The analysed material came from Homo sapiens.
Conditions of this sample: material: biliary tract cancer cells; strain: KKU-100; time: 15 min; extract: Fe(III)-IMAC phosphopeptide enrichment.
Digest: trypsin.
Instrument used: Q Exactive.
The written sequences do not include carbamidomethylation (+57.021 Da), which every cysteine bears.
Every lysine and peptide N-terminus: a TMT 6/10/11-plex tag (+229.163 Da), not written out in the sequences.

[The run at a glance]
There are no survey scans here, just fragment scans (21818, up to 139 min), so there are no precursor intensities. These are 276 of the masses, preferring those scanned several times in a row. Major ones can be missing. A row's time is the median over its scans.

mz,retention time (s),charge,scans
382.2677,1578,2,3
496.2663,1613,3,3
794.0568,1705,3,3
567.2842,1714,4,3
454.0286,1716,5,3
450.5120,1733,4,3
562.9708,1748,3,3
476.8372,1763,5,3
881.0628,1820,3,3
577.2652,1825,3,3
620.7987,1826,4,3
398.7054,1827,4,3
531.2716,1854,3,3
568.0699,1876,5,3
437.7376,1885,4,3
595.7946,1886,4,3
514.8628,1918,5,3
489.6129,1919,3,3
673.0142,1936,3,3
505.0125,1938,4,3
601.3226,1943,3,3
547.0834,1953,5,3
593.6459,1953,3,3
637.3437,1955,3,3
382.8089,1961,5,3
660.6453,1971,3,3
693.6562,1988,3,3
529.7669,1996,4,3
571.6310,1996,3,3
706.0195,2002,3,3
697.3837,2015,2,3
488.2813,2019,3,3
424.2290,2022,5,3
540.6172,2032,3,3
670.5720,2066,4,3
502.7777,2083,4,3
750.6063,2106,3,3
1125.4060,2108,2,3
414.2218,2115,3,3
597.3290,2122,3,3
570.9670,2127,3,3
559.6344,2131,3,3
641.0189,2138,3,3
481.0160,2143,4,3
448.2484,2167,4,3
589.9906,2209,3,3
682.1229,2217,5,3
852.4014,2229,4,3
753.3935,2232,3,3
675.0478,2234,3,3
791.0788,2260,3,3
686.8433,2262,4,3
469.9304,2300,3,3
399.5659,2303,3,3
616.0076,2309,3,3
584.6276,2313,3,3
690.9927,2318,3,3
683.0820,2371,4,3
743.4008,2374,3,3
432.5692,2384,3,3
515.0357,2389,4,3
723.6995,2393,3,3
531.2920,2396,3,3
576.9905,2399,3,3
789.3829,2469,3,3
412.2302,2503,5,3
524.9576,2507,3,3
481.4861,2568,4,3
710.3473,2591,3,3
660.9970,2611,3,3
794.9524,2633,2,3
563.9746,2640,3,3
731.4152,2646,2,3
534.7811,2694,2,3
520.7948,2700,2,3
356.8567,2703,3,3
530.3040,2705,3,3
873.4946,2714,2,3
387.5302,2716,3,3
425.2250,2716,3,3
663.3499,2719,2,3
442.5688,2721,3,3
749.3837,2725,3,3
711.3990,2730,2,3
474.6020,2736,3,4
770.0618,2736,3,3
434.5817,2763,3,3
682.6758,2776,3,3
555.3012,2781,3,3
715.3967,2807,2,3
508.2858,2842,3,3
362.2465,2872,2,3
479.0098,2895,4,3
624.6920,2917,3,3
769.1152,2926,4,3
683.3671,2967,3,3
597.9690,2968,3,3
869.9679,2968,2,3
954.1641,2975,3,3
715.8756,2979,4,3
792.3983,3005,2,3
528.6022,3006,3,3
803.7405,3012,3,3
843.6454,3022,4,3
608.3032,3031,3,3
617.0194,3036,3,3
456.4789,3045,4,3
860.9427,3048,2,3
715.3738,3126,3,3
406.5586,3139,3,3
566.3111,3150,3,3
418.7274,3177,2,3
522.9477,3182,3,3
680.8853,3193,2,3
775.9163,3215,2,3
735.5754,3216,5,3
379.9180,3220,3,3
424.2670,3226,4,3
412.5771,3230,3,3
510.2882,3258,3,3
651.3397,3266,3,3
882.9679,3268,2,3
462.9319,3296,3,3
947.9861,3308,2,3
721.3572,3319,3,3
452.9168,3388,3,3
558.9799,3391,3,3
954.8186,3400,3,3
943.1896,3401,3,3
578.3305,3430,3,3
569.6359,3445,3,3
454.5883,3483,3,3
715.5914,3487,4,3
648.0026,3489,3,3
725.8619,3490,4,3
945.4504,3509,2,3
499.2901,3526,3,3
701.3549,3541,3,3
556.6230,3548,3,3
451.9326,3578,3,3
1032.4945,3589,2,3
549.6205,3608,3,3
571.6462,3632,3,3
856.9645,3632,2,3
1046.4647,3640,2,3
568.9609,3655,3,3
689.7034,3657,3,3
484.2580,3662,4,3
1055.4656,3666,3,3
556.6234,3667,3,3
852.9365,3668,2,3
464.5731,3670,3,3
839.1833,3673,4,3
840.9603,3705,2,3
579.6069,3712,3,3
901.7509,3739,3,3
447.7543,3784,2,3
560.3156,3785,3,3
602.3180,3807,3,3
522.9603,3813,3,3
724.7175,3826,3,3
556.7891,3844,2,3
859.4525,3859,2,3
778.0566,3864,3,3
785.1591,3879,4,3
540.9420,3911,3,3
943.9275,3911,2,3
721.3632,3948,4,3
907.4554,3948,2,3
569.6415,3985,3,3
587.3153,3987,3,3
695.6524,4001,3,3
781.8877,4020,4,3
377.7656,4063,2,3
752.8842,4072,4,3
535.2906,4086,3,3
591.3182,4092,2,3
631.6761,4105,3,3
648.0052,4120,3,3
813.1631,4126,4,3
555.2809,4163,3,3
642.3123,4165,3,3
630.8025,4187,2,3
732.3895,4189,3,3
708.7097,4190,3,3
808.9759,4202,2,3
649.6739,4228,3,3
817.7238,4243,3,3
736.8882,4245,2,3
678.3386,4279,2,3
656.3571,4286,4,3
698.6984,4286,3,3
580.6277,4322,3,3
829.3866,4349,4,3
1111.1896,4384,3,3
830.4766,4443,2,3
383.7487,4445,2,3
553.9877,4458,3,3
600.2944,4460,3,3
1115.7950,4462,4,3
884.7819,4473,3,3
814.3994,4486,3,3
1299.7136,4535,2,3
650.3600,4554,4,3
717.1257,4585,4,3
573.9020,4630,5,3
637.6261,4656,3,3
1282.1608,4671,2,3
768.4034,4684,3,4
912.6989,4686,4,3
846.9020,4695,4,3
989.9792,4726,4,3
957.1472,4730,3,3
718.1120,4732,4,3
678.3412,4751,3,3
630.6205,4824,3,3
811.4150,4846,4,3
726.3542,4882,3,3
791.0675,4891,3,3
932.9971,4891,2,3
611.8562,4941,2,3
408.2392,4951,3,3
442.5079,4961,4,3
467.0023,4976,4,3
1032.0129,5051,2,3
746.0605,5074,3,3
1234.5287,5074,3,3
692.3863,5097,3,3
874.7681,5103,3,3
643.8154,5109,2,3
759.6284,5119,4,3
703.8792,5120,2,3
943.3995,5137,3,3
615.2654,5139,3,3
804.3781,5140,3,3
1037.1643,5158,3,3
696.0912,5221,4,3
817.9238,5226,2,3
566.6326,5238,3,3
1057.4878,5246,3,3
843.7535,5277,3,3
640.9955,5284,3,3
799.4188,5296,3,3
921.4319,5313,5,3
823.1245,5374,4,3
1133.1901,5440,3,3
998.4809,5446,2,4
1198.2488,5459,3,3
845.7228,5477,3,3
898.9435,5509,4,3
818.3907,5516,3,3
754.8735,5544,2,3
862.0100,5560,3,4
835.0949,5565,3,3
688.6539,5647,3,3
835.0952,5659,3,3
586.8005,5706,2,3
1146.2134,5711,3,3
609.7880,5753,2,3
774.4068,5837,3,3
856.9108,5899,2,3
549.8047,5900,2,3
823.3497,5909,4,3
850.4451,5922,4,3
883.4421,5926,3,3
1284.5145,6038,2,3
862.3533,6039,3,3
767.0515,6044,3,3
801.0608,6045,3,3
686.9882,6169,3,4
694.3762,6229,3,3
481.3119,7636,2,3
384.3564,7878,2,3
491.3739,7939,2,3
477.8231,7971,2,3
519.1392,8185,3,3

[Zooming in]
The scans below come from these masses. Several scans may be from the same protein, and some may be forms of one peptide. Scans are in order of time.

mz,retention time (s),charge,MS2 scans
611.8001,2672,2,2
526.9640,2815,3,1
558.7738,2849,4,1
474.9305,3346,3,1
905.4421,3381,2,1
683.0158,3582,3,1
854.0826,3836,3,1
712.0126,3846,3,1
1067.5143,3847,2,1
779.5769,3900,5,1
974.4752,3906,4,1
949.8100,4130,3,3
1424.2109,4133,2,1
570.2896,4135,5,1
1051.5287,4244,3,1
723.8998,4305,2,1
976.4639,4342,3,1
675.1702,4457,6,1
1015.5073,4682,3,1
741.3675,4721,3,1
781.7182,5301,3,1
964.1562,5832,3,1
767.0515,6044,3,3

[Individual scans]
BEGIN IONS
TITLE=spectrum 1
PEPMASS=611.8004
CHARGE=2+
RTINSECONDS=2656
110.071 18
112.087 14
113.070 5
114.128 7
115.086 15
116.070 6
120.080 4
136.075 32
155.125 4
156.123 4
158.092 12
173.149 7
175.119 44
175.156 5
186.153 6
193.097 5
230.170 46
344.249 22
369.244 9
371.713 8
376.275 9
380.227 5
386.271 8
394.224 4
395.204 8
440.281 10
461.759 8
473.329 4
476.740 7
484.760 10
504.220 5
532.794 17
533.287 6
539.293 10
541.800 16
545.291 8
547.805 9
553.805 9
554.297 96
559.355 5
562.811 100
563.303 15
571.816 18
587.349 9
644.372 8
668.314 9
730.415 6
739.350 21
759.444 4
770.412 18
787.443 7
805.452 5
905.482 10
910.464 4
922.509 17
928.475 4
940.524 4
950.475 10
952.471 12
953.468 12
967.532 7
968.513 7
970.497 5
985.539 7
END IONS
Proposed sequence: RAFGS(+79.97)GYR, 0.99
Peak assignments:
- 175.12: y1
- 395.20: y3
- 386.27: b1
- 158.09: y1-NH3
- 668.31: y6-H3PO4
- 739.35: y7-H3PO4
- 440.28: b2-NH3
- 587.35: b3-NH3
- 644.37: b4-NH3
- 730.42: b5-H3PO4
- 787.44: b6-H3PO4
- 394.22: b6-H3PO4^2
- 562.81: precursor-H3PO4^2
- 112.09: immonium R-NH3
- 120.08: immonium F
- 136.08: immonium Y
- 230.17: cleaved tag

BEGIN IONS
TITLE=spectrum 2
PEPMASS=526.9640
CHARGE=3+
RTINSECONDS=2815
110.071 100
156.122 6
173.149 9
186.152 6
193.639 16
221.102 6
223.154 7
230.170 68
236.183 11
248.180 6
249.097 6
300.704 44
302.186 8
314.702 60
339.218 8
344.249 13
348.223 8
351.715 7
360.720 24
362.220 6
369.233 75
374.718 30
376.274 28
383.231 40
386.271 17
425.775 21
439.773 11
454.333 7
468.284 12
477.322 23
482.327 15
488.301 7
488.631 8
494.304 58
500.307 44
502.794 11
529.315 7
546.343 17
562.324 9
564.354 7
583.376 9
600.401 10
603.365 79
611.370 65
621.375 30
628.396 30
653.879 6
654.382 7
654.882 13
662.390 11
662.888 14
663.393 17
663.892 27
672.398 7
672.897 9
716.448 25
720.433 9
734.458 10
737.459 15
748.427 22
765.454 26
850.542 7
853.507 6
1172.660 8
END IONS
Proposed sequence: RIEHLGS(+79.97)TK, 0.99
Peak assignments:
- 376.27: y1
- 477.32: y2
- 386.27: b1
- 193.64: b1^2
- 628.40: b3
- 314.70: b3^2
- 765.45: b4
- 383.23: b4^2
- 439.77: b5^2
- 468.28: b6^2
- 546.34: y3-H3PO4
- 603.37: y4-H3PO4
- 302.19: y4-H3PO4^2
- 716.45: y5-H3PO4
- 853.51: y6-H3PO4
- 482.33: b2-NH3
- 611.37: b3-NH3
- 748.43: b4-NH3
- 374.72: b4-NH3^2
- 502.79: b7-H3PO4^2
- 600.40: a3
- 737.46: a4
- 494.30: precursor-H3PO4^3
- 110.07: immonium H
- 230.17: cleaved tag

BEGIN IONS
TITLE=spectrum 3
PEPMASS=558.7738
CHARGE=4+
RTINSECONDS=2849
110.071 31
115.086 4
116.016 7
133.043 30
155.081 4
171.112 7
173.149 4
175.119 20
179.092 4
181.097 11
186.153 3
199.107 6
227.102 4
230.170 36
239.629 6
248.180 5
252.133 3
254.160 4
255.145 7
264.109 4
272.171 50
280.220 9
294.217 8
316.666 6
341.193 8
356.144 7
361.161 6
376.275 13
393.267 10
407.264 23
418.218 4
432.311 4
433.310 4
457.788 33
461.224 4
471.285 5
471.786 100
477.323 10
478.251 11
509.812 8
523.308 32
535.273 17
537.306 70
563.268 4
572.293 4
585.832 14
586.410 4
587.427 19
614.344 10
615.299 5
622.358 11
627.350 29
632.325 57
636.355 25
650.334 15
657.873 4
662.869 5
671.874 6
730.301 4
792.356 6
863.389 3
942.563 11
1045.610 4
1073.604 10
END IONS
Proposed sequence: KPEEMPTACPGHS(+79.97)PR, 0.99
Peak assignments:
- 175.12: y1
- 272.17: y2
- 730.30: y6
- 587.43: b1
- 294.22: b1^2
- 407.26: b3^2
- 942.56: b4
- 471.79: b4^2
- 1073.60: b5
- 537.31: b5^2
- 585.83: b6^2
- 636.36: b7^2
- 671.87: b8^2
- 254.16: y2-H2O
- 255.15: y2-NH3
- 341.19: y3-H3PO4
- 478.25: y4-H3PO4
- 239.63: y4-H3PO4^2
- 535.27: y5-H3PO4
- 632.33: y6-H3PO4
- 316.67: y6-H3PO4^2
- 792.36: y7-H3PO4
- 863.39: y8-H3PO4
- 627.35: b7-H2O^2
- 662.87: b8-H2O^2
- 1045.61: a5
- 155.08: int. PG
- 171.11: int. PT-CO
- 181.10: int. PT-H2O
- 199.11: int. PT
- 227.10: int. PE
- 356.14: int. PEE
- 110.07: immonium H
- 133.04: immonium C(cam)
- 230.17: cleaved tag

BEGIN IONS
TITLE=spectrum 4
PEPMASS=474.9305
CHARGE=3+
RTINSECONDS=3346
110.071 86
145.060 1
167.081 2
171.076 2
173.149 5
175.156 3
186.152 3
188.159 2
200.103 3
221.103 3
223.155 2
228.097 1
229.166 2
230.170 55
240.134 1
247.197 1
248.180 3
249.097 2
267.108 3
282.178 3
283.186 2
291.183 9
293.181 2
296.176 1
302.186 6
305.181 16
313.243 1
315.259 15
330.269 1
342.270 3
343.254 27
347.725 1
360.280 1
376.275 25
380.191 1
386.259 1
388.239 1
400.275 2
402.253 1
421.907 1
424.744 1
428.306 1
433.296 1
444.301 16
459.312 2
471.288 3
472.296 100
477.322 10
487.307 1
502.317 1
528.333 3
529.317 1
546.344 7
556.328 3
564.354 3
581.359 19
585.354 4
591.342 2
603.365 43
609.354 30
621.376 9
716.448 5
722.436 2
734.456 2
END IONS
Against scan 2, the neutral mass is about 156.10 Da lighter. The peaks in common include scan 2's y1 and y2. Moved by the same mass, divided by the ion's charge: scan 2's b3 to 472.30 (b2 here), b4 to 609.35 (b3 here), b4^2 to 305.18 (b3^2 here).
Proposed sequence: IEHLGS(+79.97)TK, 0.99
Peak assignments:
- 376.28: y1
- 477.32: y2
- 343.25: b1
- 472.30: b2
- 609.35: b3
- 305.18: b3^2
- 722.44: b4
- 459.31: y2-H2O
- 546.34: y3-H3PO4
- 603.37: y4-H3PO4
- 302.19: y4-H3PO4^2
- 716.45: y5-H3PO4
- 591.34: b3-H2O
- 296.18: b3-H2O^2
- 424.74: b6-H3PO4^2
- 315.26: a1
- 444.30: a2
- 581.36: a3
- 249.10: int. EH-H2O
- 267.11: int. EH
- 380.19: int. EHL
- 110.07: immonium H
- 230.17: cleaved tag

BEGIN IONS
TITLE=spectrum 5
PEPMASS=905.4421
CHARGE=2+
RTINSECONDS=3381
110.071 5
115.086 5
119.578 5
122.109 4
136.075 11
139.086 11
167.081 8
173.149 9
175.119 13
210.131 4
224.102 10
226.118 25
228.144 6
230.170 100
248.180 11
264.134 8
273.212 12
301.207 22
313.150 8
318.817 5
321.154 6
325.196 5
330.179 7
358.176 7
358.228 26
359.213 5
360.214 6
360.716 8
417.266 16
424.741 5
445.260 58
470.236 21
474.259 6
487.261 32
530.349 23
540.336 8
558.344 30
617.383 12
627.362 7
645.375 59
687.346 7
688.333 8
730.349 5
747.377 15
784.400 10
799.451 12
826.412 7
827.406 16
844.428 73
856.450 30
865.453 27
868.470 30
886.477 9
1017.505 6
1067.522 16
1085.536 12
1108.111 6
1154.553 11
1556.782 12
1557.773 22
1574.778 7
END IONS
Proposed sequence: AGSISPGS(+79.97)PPYPQSR, 0.99
Peak assignments:
- 175.12: y1
- 487.26: y4
- 747.38: y6
- 844.43: y7
- 301.21: b1
- 358.23: b2
- 445.26: b3
- 558.34: b4
- 645.38: b5
- 799.45: b7
- 470.24: y4-NH3
- 730.35: y6-NH3
- 826.41: y7-H2O
- 827.41: y7-NH3
- 1067.52: y10-H3PO4
- 1154.55: y11-H3PO4
- 540.34: b4-H2O
- 627.36: b5-H2O
- 868.47: b8-H3PO4
- 273.21: a1
- 417.27: a3
- 530.35: a4
- 617.38: a5
- 856.45: precursor-H3PO4^2
- 226.12: int. PQ
- 313.15: int. PQS
- 358.18: int. PPY
- 136.08: immonium Y
- 230.17: cleaved tag

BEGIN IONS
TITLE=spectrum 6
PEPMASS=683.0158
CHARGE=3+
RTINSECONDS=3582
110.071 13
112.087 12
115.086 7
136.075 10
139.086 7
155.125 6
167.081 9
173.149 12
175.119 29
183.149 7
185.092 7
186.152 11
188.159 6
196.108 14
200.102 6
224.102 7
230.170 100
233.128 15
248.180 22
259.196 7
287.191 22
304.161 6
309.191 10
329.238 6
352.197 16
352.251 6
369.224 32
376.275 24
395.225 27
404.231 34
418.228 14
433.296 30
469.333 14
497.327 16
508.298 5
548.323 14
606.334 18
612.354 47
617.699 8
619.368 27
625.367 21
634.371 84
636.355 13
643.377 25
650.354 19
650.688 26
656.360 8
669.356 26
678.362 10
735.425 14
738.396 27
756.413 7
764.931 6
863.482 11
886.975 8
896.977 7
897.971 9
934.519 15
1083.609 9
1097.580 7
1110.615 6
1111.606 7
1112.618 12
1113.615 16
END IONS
Proposed sequence: GPLDGS(+79.97)PYAQVQRPPR, 0.90
Peak assignments:
- 175.12: y1
- 369.22: y3
- 606.33: y10^2
- 287.19: b1
- 497.33: b3
- 612.35: b4
- 352.20: y3-NH3
- 508.30: y4-NH3
- 636.36: y5-NH3
- 735.43: y6-NH3
- 863.48: y7-NH3
- 934.52: y8-NH3
- 1097.58: y9-NH3
- 669.36: y12-H3PO4^2
- 738.40: b6-H3PO4
- 259.20: a1
- 469.33: a3
- 650.35: precursor-H3PO4^3
- 112.09: immonium R-NH3
- 136.08: immonium Y
- 230.17: cleaved tag
- 650.69: precursor-H3PO4^3 isotope

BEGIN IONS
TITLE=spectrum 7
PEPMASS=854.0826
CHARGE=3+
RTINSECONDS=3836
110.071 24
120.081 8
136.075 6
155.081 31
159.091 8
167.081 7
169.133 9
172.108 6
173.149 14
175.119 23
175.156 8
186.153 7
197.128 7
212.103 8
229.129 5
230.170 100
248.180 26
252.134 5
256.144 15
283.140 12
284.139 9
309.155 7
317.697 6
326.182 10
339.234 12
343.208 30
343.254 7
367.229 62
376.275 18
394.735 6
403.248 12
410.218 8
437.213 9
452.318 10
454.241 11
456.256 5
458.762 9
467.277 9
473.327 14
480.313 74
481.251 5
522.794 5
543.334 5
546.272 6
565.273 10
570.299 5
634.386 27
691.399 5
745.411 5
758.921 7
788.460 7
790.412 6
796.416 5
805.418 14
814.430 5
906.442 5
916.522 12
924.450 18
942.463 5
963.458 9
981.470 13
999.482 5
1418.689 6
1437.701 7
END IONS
Proposed sequence: HLPGPGQQPGPWGPEQASS(+79.97)PAR, 0.85; or HLPGPGQQPGPWGPEQAS(+79.97)SPAR, 0.15
Peak assignments, taking the likeliest candidate:
- 175.12: y1
- 343.21: y3
- 172.11: y3^2
- 367.23: b1
- 480.31: b2
- 634.39: b4
- 317.70: b4^2
- 788.46: b6
- 394.74: b6^2
- 916.52: b7
- 458.76: b7^2
- 522.79: b8^2
- 229.13: y2-NH3
- 326.18: y3-NH3
- 570.30: y6-H3PO4
- 924.45: y9-H3PO4
- 981.47: y10-H3PO4
- 1418.69: y14-H3PO4
- 339.23: a1
- 452.32: a2
- 155.08: int. PG
- 212.10: int. GPG
- 252.13: int. PGP
- 256.14: int. PW-CO
- 283.14: int. PGQ
- 284.14: int. PW
- 309.16: int. PGPG
- 437.21: int. PGPGQ
- 565.27: int. PGPGQQ
- 110.07: immonium H
- 159.09: immonium W
- 230.17: cleaved tag

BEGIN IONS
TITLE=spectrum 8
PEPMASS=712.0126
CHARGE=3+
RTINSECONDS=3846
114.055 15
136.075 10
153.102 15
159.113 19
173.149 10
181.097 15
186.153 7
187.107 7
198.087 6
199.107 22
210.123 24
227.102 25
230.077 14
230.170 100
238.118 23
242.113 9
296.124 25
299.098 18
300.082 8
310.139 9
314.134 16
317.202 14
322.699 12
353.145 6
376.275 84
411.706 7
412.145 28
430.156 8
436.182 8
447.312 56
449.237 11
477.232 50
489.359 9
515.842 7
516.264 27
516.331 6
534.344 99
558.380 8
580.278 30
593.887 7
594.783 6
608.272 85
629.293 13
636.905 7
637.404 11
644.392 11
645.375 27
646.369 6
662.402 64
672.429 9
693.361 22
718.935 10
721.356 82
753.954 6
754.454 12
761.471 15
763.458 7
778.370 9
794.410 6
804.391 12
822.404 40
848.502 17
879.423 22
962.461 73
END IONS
Proposed sequence: SCMLTGT(+79.97)PESVQSAK, 0.99
Peak assignments:
- 376.28: y1
- 447.31: y2
- 534.34: y3
- 662.40: y4
- 761.47: y5
- 848.50: y6
- 317.20: b1
- 477.23: b2
- 608.27: b3
- 721.36: b4
- 822.40: b5
- 879.42: b6
- 516.33: y3-H2O
- 644.39: y4-H2O
- 645.38: y4-NH3
- 322.70: y4-H2O^2
- 804.39: b5-H2O
- 962.46: b7-H3PO4
- 449.24: a2
- 580.28: a3
- 693.36: a4
- 794.41: a5
- 159.11: int. SV-CO
- 187.11: int. SV
- 199.11: int. PE-CO
- 227.10: int. PE
- 296.12: int. PES-H2O
- 314.13: int. PES
- 230.17: cleaved tag

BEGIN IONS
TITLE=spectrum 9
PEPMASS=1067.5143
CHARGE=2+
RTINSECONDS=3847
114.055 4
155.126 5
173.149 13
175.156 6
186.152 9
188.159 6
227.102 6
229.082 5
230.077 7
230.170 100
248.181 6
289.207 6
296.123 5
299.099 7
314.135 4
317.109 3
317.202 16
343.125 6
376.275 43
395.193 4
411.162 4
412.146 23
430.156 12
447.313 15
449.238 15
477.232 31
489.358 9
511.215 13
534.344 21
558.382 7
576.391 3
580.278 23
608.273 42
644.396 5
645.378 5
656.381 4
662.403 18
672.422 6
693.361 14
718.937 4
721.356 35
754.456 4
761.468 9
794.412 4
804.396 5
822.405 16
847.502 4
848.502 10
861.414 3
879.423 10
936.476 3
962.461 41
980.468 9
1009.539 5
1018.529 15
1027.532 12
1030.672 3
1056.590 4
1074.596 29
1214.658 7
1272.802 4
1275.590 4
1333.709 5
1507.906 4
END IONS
The same neutral mass as scan 8, in a different charge state and at about the same time. Recurring here: scan 8's b5, b6, y1, y2, y3, y4, y5 and y6.
Proposed sequence: SCMLTGT(+79.97)PESVQSAK, 0.90
Peak assignments:
- 376.28: y1
- 447.31: y2
- 534.34: y3
- 662.40: y4
- 761.47: y5
- 848.50: y6
- 1074.60: y8
- 317.20: b1
- 477.23: b2
- 608.27: b3
- 721.36: b4
- 822.41: b5
- 879.42: b6
- 644.40: y4-H2O
- 645.38: y4-NH3
- 1056.59: y8-H2O
- 1214.66: y10-H3PO4
- 804.40: b5-H2O
- 861.41: b6-H2O
- 962.46: b7-H3PO4
- 1275.59: b10-H3PO4
- 289.21: a1
- 449.24: a2
- 580.28: a3
- 693.36: a4
- 794.41: a5
- 1018.53: precursor-H3PO4^2
- 227.10: int. PE
- 296.12: int. PES-H2O
- 314.14: int. PES
- 230.17: cleaved tag

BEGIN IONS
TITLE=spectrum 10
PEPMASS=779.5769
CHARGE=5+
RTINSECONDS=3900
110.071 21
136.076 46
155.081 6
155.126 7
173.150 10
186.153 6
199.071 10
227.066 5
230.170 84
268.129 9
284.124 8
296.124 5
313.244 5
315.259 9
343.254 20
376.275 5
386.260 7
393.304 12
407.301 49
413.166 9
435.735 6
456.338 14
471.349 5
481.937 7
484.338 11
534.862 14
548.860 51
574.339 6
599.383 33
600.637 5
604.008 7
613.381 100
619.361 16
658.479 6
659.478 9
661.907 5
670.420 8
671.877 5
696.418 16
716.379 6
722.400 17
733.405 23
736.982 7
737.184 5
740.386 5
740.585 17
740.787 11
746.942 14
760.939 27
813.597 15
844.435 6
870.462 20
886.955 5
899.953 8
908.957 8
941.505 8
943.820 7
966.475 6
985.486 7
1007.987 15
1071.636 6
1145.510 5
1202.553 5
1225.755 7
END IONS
Proposed sequence: LLKPGEEPS(+79.97)EYT(+79.97)DEEDTKDHNKQD, 0.90; or LLKPGEEPS(+79.97)EY(+79.97)TDEEDTKDHNKQD, 0.05
Peak assignments, taking the likeliest candidate:
- 619.36: y3
- 733.41: y4
- 870.46: y5
- 435.74: y5^2
- 985.49: y6
- 671.88: y7^2
- 722.40: y8^2
- 481.94: y8^3
- 844.44: y10^2
- 908.96: y11^2
- 966.48: y12^2
- 343.25: b1
- 456.34: b2
- 813.60: b3
- 407.30: b3^2
- 484.34: b5^2
- 548.86: b6^2
- 1225.76: b7
- 613.38: b7^2
- 661.91: b8^2
- 716.38: y4-NH3
- 899.95: y11-H2O^2
- 1007.99: y13-H3PO4^2
- 696.42: b9-H3PO4^2
- 760.94: b10-H3PO4^2
- 315.26: a1
- 155.08: int. PG
- 284.12: int. PGE
- 413.17: int. PGEE
- 471.35: int. LK
- 574.34: int. DTK
- 110.07: immonium H
- 136.08: immonium Y
- 230.17: cleaved tag

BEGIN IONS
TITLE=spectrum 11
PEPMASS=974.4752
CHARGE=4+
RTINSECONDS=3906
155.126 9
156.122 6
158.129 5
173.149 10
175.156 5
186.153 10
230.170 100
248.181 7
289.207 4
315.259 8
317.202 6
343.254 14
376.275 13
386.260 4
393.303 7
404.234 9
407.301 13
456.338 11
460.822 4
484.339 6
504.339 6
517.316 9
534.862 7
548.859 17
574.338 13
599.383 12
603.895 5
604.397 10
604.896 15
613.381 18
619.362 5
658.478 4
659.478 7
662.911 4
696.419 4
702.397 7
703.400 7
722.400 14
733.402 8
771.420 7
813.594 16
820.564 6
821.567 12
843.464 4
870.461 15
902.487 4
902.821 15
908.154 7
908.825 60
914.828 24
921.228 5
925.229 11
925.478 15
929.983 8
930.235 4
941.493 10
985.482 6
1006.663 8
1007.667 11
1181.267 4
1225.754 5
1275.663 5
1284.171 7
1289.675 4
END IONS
Proposed sequence: LLKPGEEPS(+79.97)EY(+79.97)TDEEDTKDHNKQD picked at isotope +1, 0.45; or LLKPGEEPS(+79.97)EYT(+79.97)DEEDTKDHNKQD picked at isotope +1, 0.40; or LLKPGEEPSEY(+79.97)T(+79.97)DEEDTKDHNKQD picked at isotope +1, 0.10
Peak assignments, taking the likeliest candidate:
- 619.36: y3
- 733.40: y4
- 870.46: y5
- 985.48: y6
- 722.40: y8^2
- 343.25: b1
- 456.34: b2
- 813.59: b3
- 407.30: b3^2
- 484.34: b5^2
- 548.86: b6^2
- 1225.75: b7
- 613.38: b7^2
- 696.42: b9-H3PO4^2
- 315.26: a1
- 574.34: int. DTK
- 230.17: cleaved tag

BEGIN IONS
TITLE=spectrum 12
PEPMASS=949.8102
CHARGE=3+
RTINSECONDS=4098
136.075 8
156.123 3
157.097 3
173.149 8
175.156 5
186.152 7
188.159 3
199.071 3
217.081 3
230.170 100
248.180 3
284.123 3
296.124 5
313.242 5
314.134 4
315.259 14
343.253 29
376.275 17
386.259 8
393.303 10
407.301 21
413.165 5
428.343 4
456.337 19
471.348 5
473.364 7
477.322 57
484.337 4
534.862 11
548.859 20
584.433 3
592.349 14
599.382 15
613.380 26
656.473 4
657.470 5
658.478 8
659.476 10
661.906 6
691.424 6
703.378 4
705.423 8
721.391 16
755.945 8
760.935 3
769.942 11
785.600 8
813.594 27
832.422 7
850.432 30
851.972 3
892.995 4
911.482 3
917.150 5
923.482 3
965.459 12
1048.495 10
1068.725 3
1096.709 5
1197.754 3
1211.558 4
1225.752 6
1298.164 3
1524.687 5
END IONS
Relative to scan 10, the neutral mass is about 1046.44 Da lighter. Shared peaks include scan 10's b2, b3, b3^2, b5^2, b6^2, b7, b7^2 and b8^2.
Proposed sequence: LLKPGEEPSEYT(+79.97)DEEDTK, 0.99
Peak assignments:
- 376.28: y1
- 477.32: y2
- 592.35: y3
- 721.39: y4
- 850.43: y5
- 965.46: y6
- 343.25: b1
- 456.34: b2
- 813.59: b3
- 407.30: b3^2
- 484.34: b5^2
- 1096.71: b6
- 548.86: b6^2
- 1225.75: b7
- 613.38: b7^2
- 661.91: b8^2
- 705.42: b9^2
- 769.94: b10^2
- 703.38: y4-H2O
- 832.42: y5-H2O
- 1048.50: y7-H3PO4
- 1211.56: y8-H3PO4
- 1524.69: y11-H3PO4
- 760.94: b10-H2O^2
- 893.00: b12-H3PO4^2
- 315.26: a1
- 428.34: a2
- 785.60: a3
- 1197.75: a7
- 917.15: precursor-H3PO4^3
- 199.07: int. SE-H2O
- 217.08: int. SE
- 284.12: int. PGE
- 296.12: int. EPS-H2O
- 314.13: int. EPS
- 413.17: int. PGEE
- 471.35: int. LK
- 136.08: immonium Y
- 230.17: cleaved tag

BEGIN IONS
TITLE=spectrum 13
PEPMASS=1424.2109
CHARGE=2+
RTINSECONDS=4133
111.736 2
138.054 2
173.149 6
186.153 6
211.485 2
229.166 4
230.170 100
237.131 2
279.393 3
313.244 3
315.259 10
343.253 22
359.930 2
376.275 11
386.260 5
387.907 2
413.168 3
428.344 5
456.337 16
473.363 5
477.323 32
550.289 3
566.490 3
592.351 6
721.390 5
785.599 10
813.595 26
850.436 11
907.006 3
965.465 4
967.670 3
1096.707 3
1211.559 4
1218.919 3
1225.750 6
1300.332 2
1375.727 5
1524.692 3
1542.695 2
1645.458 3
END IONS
Same neutral mass as scan 12, in a different charge state. Recurring here: scan 12's b6, b7, y1, y2, y3, y4, y5 and y6.
Proposed sequence: LLKPGEEPSEYT(+79.97)DEEDTK, 0.85; or LLKPGEEPS(+79.97)EYTDEEDTK, 0.10
Peak assignments, taking the likeliest candidate:
- 376.28: y1
- 477.32: y2
- 592.35: y3
- 721.39: y4
- 850.44: y5
- 965.47: y6
- 343.25: b1
- 456.34: b2
- 813.60: b3
- 967.67: b5
- 1096.71: b6
- 1225.75: b7
- 1211.56: y8-H3PO4
- 1524.69: y11-H3PO4
- 315.26: a1
- 428.34: a2
- 785.60: a3
- 413.17: int. PGEE
- 230.17: cleaved tag

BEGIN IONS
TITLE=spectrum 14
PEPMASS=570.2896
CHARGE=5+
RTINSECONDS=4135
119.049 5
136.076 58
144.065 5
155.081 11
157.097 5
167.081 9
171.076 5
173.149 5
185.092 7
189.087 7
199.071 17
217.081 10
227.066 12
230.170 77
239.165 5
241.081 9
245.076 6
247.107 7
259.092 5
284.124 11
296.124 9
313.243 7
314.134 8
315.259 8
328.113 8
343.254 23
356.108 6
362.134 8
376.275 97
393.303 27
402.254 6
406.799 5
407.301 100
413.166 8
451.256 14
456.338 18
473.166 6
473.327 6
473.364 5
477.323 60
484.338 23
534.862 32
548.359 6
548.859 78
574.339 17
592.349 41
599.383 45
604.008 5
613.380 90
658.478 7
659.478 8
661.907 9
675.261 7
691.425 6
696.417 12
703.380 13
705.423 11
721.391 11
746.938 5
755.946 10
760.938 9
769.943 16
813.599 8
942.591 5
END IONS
Proposed sequence: LLKPGEEPSEYT(+79.97)DEEDTK, 0.40; or LLKPGEEPSEY(+79.97)TDEEDTK, 0.40; or LLKPGEEPS(+79.97)EYTDEEDTK, 0.20
Peak assignments, taking the likeliest candidate:
- 376.28: y1
- 477.32: y2
- 239.17: y2^2
- 592.35: y3
- 721.39: y4
- 343.25: b1
- 456.34: b2
- 813.60: b3
- 407.30: b3^2
- 484.34: b5^2
- 548.86: b6^2
- 613.38: b7^2
- 661.91: b8^2
- 705.42: b9^2
- 769.94: b10^2
- 574.34: y3-H2O
- 703.38: y4-H2O
- 696.42: b9-H2O^2
- 760.94: b10-H2O^2
- 315.26: a1
- 155.08: int. PG
- 157.10: int. PS-CO
- 167.08: int. PS-H2O
- 185.09: int. PS
- 189.09: int. SE-CO
- 199.07: int. SE-H2O
- 217.08: int. SE
- 227.07: int. DE-H2O
- 241.08: int. EE-H2O
- 245.08: int. DE
- 259.09: int. EE
- 284.12: int. PGE
- 296.12: int. EPS-H2O
- 314.13: int. EPS
- 413.17: int. PGEE
- 136.08: immonium Y
- 230.17: cleaved tag

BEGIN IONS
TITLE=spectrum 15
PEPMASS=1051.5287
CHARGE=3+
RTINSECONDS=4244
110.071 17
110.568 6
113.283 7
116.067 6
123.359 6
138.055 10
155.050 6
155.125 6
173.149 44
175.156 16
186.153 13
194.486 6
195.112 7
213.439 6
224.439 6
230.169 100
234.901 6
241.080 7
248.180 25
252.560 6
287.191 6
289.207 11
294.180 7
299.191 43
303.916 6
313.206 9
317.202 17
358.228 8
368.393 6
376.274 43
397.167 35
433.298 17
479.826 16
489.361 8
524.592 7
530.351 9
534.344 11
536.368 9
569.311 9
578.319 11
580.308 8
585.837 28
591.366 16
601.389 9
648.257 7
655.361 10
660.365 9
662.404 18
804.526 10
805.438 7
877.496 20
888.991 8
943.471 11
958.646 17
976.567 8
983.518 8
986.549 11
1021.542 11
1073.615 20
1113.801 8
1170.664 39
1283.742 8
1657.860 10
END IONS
Proposed sequence: S(+79.97)PTSAPTQRLS(+79.97)PGEALPPVSQAGTGK, 0.85; or SPTS(+79.97)APTQRLS(+79.97)PGEALPPVSQAGTGK, 0.05
Peak assignments, taking the likeliest candidate:
- 376.27: y1
- 433.30: y2
- 534.34: y3
- 591.37: y4
- 662.40: y5
- 877.50: y7
- 976.57: y8
- 1073.62: y9
- 1170.66: y10
- 585.84: y10^2
- 1283.74: y11
- 397.17: b1
- 655.36: b5-H3PO4
- 569.31: b9-H3PO4^2
- 294.18: int. PPV
- 580.31: int. PPVSQA
- 230.17: cleaved tag

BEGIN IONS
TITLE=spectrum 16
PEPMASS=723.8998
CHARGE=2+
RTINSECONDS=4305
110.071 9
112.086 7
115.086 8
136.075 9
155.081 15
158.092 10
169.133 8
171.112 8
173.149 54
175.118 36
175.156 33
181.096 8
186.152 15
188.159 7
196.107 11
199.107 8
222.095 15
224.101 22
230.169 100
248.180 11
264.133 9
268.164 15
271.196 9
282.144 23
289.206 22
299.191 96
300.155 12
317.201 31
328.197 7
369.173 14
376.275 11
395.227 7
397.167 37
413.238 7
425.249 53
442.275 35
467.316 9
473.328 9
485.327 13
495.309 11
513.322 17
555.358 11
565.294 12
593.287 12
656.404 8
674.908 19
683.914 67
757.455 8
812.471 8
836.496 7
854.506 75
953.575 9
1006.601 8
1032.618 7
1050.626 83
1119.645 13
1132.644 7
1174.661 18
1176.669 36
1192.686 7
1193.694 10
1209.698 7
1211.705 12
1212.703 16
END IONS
Proposed sequence: S(+79.97)PVPTTLPGLR, 0.99
Peak assignments:
- 175.12: y1
- 442.28: y4
- 555.36: y5
- 656.40: y6
- 757.46: y7
- 854.51: y8
- 953.58: y9
- 1050.63: y10
- 397.17: b1
- 593.29: b3
- 158.09: y1-NH3
- 328.20: y3-NH3
- 425.25: y4-NH3
- 836.50: y8-H2O
- 1032.62: y10-H2O
- 495.31: b3-H3PO4
- 369.17: a1
- 565.29: a3
- 674.91: precursor-H3PO4^2
- 268.16: int. LPG
- 282.14: int. PTT-H2O
- 300.16: int. PTT
- 395.23: int. PVPT
- 413.24: int. PTTL
- 112.09: immonium R-NH3
- 230.17: cleaved tag

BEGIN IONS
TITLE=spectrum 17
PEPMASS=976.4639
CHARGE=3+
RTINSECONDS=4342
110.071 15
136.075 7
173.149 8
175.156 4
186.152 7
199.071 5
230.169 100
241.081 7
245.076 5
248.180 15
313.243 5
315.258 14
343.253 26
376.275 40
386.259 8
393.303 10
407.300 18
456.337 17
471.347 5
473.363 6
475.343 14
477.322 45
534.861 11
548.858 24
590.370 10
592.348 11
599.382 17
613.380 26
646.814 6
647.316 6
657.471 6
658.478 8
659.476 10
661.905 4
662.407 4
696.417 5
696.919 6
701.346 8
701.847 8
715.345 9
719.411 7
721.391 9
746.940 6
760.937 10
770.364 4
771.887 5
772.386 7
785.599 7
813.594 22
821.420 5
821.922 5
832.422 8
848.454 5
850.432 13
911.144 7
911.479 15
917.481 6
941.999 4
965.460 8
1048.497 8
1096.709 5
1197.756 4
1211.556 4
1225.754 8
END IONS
Relative to scan 12, the neutral mass is about 79.96 Da heavier. The peaks in common include scan 12's b7^2, b8^2, y1, y2, y3, y4, y5 and y6.
Proposed sequence: LLKPGEEPS(+79.97)EYT(+79.97)DEEDTK, 0.95
Peak assignments:
- 376.28: y1
- 477.32: y2
- 592.35: y3
- 721.39: y4
- 850.43: y5
- 965.46: y6
- 343.25: b1
- 456.34: b2
- 813.59: b3
- 407.30: b3^2
- 1096.71: b6
- 548.86: b6^2
- 1225.75: b7
- 613.38: b7^2
- 661.91: b8^2
- 832.42: y5-H2O
- 1048.50: y7-H3PO4
- 1211.56: y8-H3PO4
- 696.42: b9-H3PO4^2
- 760.94: b10-H3PO4^2
- 315.26: a1
- 785.60: a3
- 1197.76: a7
- 245.08: int. DE
- 471.35: int. LK
- 136.08: immonium Y
- 230.17: cleaved tag
- 662.41: b8^2 isotope
- 696.92: b9-H3PO4^2 isotope

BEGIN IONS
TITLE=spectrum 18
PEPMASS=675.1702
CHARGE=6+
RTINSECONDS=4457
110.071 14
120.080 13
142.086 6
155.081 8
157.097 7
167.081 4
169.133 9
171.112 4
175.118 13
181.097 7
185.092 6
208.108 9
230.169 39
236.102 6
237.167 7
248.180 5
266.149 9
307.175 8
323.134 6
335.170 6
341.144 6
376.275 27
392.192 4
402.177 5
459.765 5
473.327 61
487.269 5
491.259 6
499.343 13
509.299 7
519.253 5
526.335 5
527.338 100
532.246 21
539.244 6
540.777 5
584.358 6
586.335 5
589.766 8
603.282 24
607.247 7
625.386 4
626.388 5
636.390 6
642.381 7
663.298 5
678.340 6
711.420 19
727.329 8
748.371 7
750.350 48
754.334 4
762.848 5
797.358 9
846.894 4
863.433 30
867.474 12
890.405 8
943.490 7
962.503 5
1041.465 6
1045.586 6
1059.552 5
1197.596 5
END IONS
Proposed sequence: TSS(+79.97)VVEEHFQASVSPTEAAPPATGDQSPGLGTQPK, 0.35; or TS(+79.97)SVVEEHFQASVSPTEAAPPATGDQSPGLGTQPK, 0.35; or T(+79.97)SSVVEEHFQASVSPTEAAPPATGDQSPGLGTQPK, 0.20
Peak assignments, taking the likeliest candidate:
- 376.28: y1
- 473.33: y2
- 237.17: y2^2
- 1041.47: b7
- 589.77: b8^2
- 663.30: b9^2
- 727.33: b10^2
- 762.85: b11^2
- 584.36: y3-NH3
- 487.27: b3-H3PO4
- 586.34: b4-H3PO4
- 943.49: b7-H3PO4
- 540.78: b8-H3PO4^2
- 678.34: b10-H3PO4^2
- 754.33: b11-NH3^2
- 797.36: b12-H2O^2
- 846.89: b13-H2O^2
- 890.41: b14-H2O^2
- 266.15: int. APP
- 539.24: int. PPATGD
- 110.07: immonium H
- 120.08: immonium F
- 230.17: cleaved tag

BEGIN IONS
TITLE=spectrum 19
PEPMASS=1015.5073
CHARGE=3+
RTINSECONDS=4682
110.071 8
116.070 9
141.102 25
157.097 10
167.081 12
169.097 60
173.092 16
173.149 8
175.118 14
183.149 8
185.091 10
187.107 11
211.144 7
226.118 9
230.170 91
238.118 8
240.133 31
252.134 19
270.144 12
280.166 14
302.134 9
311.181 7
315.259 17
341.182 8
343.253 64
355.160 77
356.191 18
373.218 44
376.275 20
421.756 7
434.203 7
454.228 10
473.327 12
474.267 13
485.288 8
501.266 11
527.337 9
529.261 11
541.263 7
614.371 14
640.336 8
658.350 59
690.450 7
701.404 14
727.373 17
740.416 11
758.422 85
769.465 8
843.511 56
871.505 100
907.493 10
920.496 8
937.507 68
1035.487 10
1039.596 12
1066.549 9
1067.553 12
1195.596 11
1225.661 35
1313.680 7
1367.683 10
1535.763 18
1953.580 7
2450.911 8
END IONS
Proposed sequence: LPSSSGLPAADVSPATAEEPLS(+79.97)PSTPTR, 0.98
Peak assignments:
- 175.12: y1
- 373.22: y3
- 474.27: y4
- 658.35: y6
- 1035.49: y9
- 343.25: b1
- 527.34: b3
- 614.37: b4
- 701.40: b5
- 758.42: b6
- 871.51: b7
- 1039.60: b9
- 1225.66: b11
- 356.19: y3-NH3
- 640.34: y6-H2O
- 727.37: y7-H3PO4
- 937.51: y9-H3PO4
- 1066.55: y10-H3PO4
- 1195.60: y11-H3PO4
- 1367.68: y13-H3PO4
- 1535.76: y15-H3PO4
- 740.42: b6-H2O
- 315.26: a1
- 843.51: a7
- 141.10: int. PA-CO
- 157.10: int. PS-CO
- 167.08: int. PS-H2O
- 169.10: int. PA
- 173.09: int. AT
- 183.15: int. LP-CO
- 185.09: int. PS
- 187.11: int. VS
- 211.14: int. LP
- 240.13: int. PAA
- 252.13: int. PAT-H2O
- 270.14: int. PAT
- 302.13: int. DVS
- 341.18: int. PATA
- 355.16: int. PAAD
- 454.23: int. PAADV
- 529.26: int. PSSSGL
- 541.26: int. PAADVS
- 230.17: cleaved tag
- 1067.55: y10-H3PO4 isotope

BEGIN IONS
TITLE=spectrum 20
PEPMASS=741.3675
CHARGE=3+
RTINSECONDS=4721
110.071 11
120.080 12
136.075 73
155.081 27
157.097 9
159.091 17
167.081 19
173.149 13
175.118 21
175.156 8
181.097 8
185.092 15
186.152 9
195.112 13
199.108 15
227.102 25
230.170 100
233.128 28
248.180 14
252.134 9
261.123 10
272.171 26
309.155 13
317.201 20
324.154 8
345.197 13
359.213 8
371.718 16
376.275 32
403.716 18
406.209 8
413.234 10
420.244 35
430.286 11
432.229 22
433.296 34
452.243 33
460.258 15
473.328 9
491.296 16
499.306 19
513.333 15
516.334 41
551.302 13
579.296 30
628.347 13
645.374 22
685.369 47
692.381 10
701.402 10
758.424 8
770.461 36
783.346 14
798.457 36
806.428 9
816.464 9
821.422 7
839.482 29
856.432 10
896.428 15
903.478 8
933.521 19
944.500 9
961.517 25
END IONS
Proposed sequence: SLS(+79.97)EGLYPYPPEM(+15.99)GK, 0.99
Peak assignments:
- 376.28: y1
- 433.30: y2
- 806.43: y5
- 403.72: y5^2
- 903.48: y6
- 452.24: y6^2
- 317.20: b1
- 430.29: b2
- 783.35: b5
- 896.43: b6
- 516.33: y3-CH4SO
- 645.37: y4-CH4SO
- 371.72: y5-CH4SO^2
- 839.48: y6-CH4SO
- 420.24: y6-CH4SO^2
- 499.31: b3-H3PO4
- 628.35: b4-H3PO4
- 685.37: b5-H3PO4
- 798.46: b6-H3PO4
- 961.52: b7-H3PO4
- 324.15: int. PPE
- 136.08: immonium Y
- 230.17: cleaved tag

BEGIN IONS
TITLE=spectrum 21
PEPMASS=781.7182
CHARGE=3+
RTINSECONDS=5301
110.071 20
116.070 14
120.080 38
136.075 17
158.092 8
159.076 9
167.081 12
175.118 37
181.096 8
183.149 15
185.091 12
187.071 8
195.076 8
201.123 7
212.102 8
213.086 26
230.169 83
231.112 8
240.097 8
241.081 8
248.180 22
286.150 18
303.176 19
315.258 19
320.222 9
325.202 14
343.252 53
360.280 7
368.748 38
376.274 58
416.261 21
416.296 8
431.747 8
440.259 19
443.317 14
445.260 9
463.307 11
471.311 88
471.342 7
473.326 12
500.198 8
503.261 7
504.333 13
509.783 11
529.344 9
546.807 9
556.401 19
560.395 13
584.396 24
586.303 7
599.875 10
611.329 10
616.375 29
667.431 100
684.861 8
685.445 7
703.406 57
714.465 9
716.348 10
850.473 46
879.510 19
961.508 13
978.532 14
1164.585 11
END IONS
Proposed sequence: LQIT(+79.97)PDSNGEQFSSLIQR picked at isotope +1, 0.80; or LQITPDS(+79.97)N(+0.98)GEQFSSLIQR, 0.15
Peak assignments, taking the likeliest candidate:
- 175.12: y1
- 303.18: y2
- 416.26: y3
- 529.34: y4
- 616.38: y5
- 703.41: y6
- 850.47: y7
- 978.53: y8
- 1164.59: y10
- 343.25: b1
- 471.31: b2
- 584.40: b3
- 158.09: y1-NH3
- 286.15: y2-NH3
- 961.51: y8-NH3
- 667.43: b4-H3PO4
- 879.51: b6-H3PO4
- 315.26: a1
- 443.32: a2
- 556.40: a3
- 159.08: int. GE-CO
- 185.09: int. PD-CO
- 187.07: int. GE
- 201.12: int. SL
- 213.09: int. PD
- 120.08: immonium F
- 230.17: cleaved tag

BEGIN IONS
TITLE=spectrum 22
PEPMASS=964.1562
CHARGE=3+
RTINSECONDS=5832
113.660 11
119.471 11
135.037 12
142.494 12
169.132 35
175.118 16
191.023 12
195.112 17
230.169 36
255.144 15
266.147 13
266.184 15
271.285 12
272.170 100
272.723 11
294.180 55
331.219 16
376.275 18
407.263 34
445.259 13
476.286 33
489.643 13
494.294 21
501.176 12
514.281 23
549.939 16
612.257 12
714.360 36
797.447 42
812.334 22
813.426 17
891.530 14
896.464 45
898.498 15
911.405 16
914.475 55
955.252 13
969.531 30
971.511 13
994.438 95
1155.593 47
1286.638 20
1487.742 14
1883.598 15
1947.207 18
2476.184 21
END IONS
Proposed sequence: TNS(+79.97)AEVTPPVLSVMGEATPVSIEPR, 0.99
Peak assignments:
- 175.12: y1
- 272.17: y2
- 797.45: y7
- 898.50: y8
- 969.53: y9
- 1155.59: y11
- 1286.64: y12
- 331.22: b1
- 445.26: b2
- 612.26: b3
- 812.33: b5
- 911.41: b6
- 255.14: y2-NH3
- 514.28: b3-H3PO4
- 714.36: b5-H3PO4
- 813.43: b6-H3PO4
- 914.48: b7-H3PO4
- 994.44: b7-H2O
- 195.11: int. PP
- 294.18: int. PPV
- 407.26: int. PPVL
- 494.29: int. PPVLS
- 230.17: cleaved tag

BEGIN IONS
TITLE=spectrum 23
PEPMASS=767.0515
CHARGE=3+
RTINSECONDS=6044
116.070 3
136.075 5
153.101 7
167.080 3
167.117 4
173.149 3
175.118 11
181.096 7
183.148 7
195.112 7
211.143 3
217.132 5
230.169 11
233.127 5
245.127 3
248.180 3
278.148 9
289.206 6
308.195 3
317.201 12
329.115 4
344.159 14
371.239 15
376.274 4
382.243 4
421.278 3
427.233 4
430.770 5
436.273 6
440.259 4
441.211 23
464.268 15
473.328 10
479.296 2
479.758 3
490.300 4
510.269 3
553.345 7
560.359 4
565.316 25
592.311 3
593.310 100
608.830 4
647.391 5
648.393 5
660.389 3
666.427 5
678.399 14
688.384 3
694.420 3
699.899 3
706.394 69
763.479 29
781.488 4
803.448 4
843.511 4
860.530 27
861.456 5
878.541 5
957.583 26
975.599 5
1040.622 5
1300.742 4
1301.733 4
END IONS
Proposed sequence: SFELPPYT(+79.97)PPPILS(+79.97)PVR, 0.85; or SFELPPY(+79.97)TPPPILS(+79.97)PVR, 0.15
Peak assignments, taking the likeliest candidate:
- 175.12: y1
- 371.24: y3
- 861.46: y7
- 479.76: y8^2
- 317.20: b1
- 464.27: b2
- 593.31: b3
- 706.39: b4
- 803.45: b5
- 440.26: y4-H3PO4
- 553.35: y5-H3PO4
- 666.43: y6-H3PO4
- 763.48: y7-H3PO4
- 382.24: y7-H3PO4^2
- 860.53: y8-H3PO4
- 430.77: y8-H3PO4^2
- 957.58: y9-H3PO4
- 479.30: y9-H3PO4^2
- 688.38: b4-H2O
- 289.21: a1
- 436.27: a2
- 565.32: a3
- 678.40: a4
- 167.12: int. PP-CO
- 183.15: int. LP-CO
- 195.11: int. PP
- 211.14: int. LP
- 308.20: int. LPP
- 421.28: int. PPIL
- 136.08: immonium Y
- 230.17: cleaved tag

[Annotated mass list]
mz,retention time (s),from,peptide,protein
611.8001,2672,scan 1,RAFGS(+79.97)GYR,EIF4B
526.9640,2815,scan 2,RIEHLGS(+79.97)TK,TNS2
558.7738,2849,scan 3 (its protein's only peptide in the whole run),KPEEMPTACPGHS(+79.97)PR,SMARCAL1 (rests on one peptide)
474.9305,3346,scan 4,IEHLGS(+79.97)TK,TNS2
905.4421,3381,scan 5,AGSISPGS(+79.97)PPYPQSR,TNS2
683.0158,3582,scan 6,GPLDGS(+79.97)PYAQVQRPPR,TNS2
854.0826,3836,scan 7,HLPGPGQQPGPWGPEQASS(+79.97)PAR (site uncertain),TNS2
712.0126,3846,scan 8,SCMLTGT(+79.97)PESVQSAK,FUBP1
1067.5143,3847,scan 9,SCMLTGT(+79.97)PESVQSAK,FUBP1
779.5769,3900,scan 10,LLKPGEEPS(+79.97)EYT(+79.97)DEEDTKDHNKQD (site uncertain),PGRMC2
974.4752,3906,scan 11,LLKPGEEPS(+79.97)EY(+79.97)TDEEDTKDHNKQD picked at isotope +1 (site uncertain),PGRMC2
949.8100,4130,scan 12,LLKPGEEPSEYT(+79.97)DEEDTK,PGRMC2
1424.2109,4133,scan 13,LLKPGEEPSEYT(+79.97)DEEDTK (site uncertain),PGRMC2
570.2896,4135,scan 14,LLKPGEEPSEYT(+79.97)DEEDTK (site uncertain),PGRMC2
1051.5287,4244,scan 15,S(+79.97)PTSAPTQRLS(+79.97)PGEALPPVSQAGTGK (site uncertain),TNS2
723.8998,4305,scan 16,S(+79.97)PVPTTLPGLR,TNS2
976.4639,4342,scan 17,LLKPGEEPS(+79.97)EYT(+79.97)DEEDTK,PGRMC2
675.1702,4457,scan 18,TSS(+79.97)VVEEHFQASVSPTEAAPPATGDQSPGLGTQPK (site uncertain),ZZEF1
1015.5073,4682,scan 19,LPSSSGLPAADVSPATAEEPLS(+79.97)PSTPTR,ZZEF1
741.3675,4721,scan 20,SLS(+79.97)EGLYPYPPEM(+15.99)GK,TNS2
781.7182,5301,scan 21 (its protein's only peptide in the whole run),LQIT(+79.97)PDSNGEQFSSLIQR picked at isotope +1 (modification uncertain),NEDD4L (rests on one peptide)
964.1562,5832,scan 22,TNS(+79.97)AEVTPPVLSVMGEATPVSIEPR,MIDEAS
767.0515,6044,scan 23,SFELPPYT(+79.97)PPPILS(+79.97)PVR (site uncertain),MIDEAS

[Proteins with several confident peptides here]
- Scans 2, 4, 5, 6, 7, 15, 16 and 20: 8 peptides of Tensin-2 (TNS2, Q63HR2). These scans cover residues 96-104, 476-491, 646-660, 828-842, 931-956, 1003-1013 and 1078-1099 of its 1409 residues.
- Scans 10, 11, 12, 13, 14 and 17: 2 peptides of Membrane-associated progesterone receptor component 2 (PGRMC2, O15173). These scans cover residues 200-223 of its 223 residues.
- Scans 18 and 19: 2 peptides of Zinc finger ZZ-type and EF-hand domain-containing protein 1 (ZZEF1, O43149). These scans cover residues 1462-1524 of its 2961 residues.
- Scans 22 and 23: 2 peptides of Mitotic deacetylase-associated SANT domain protein (MIDEAS, Q6PJG2). These scans cover residues 648-664 and 698-722 of its 1045 residues.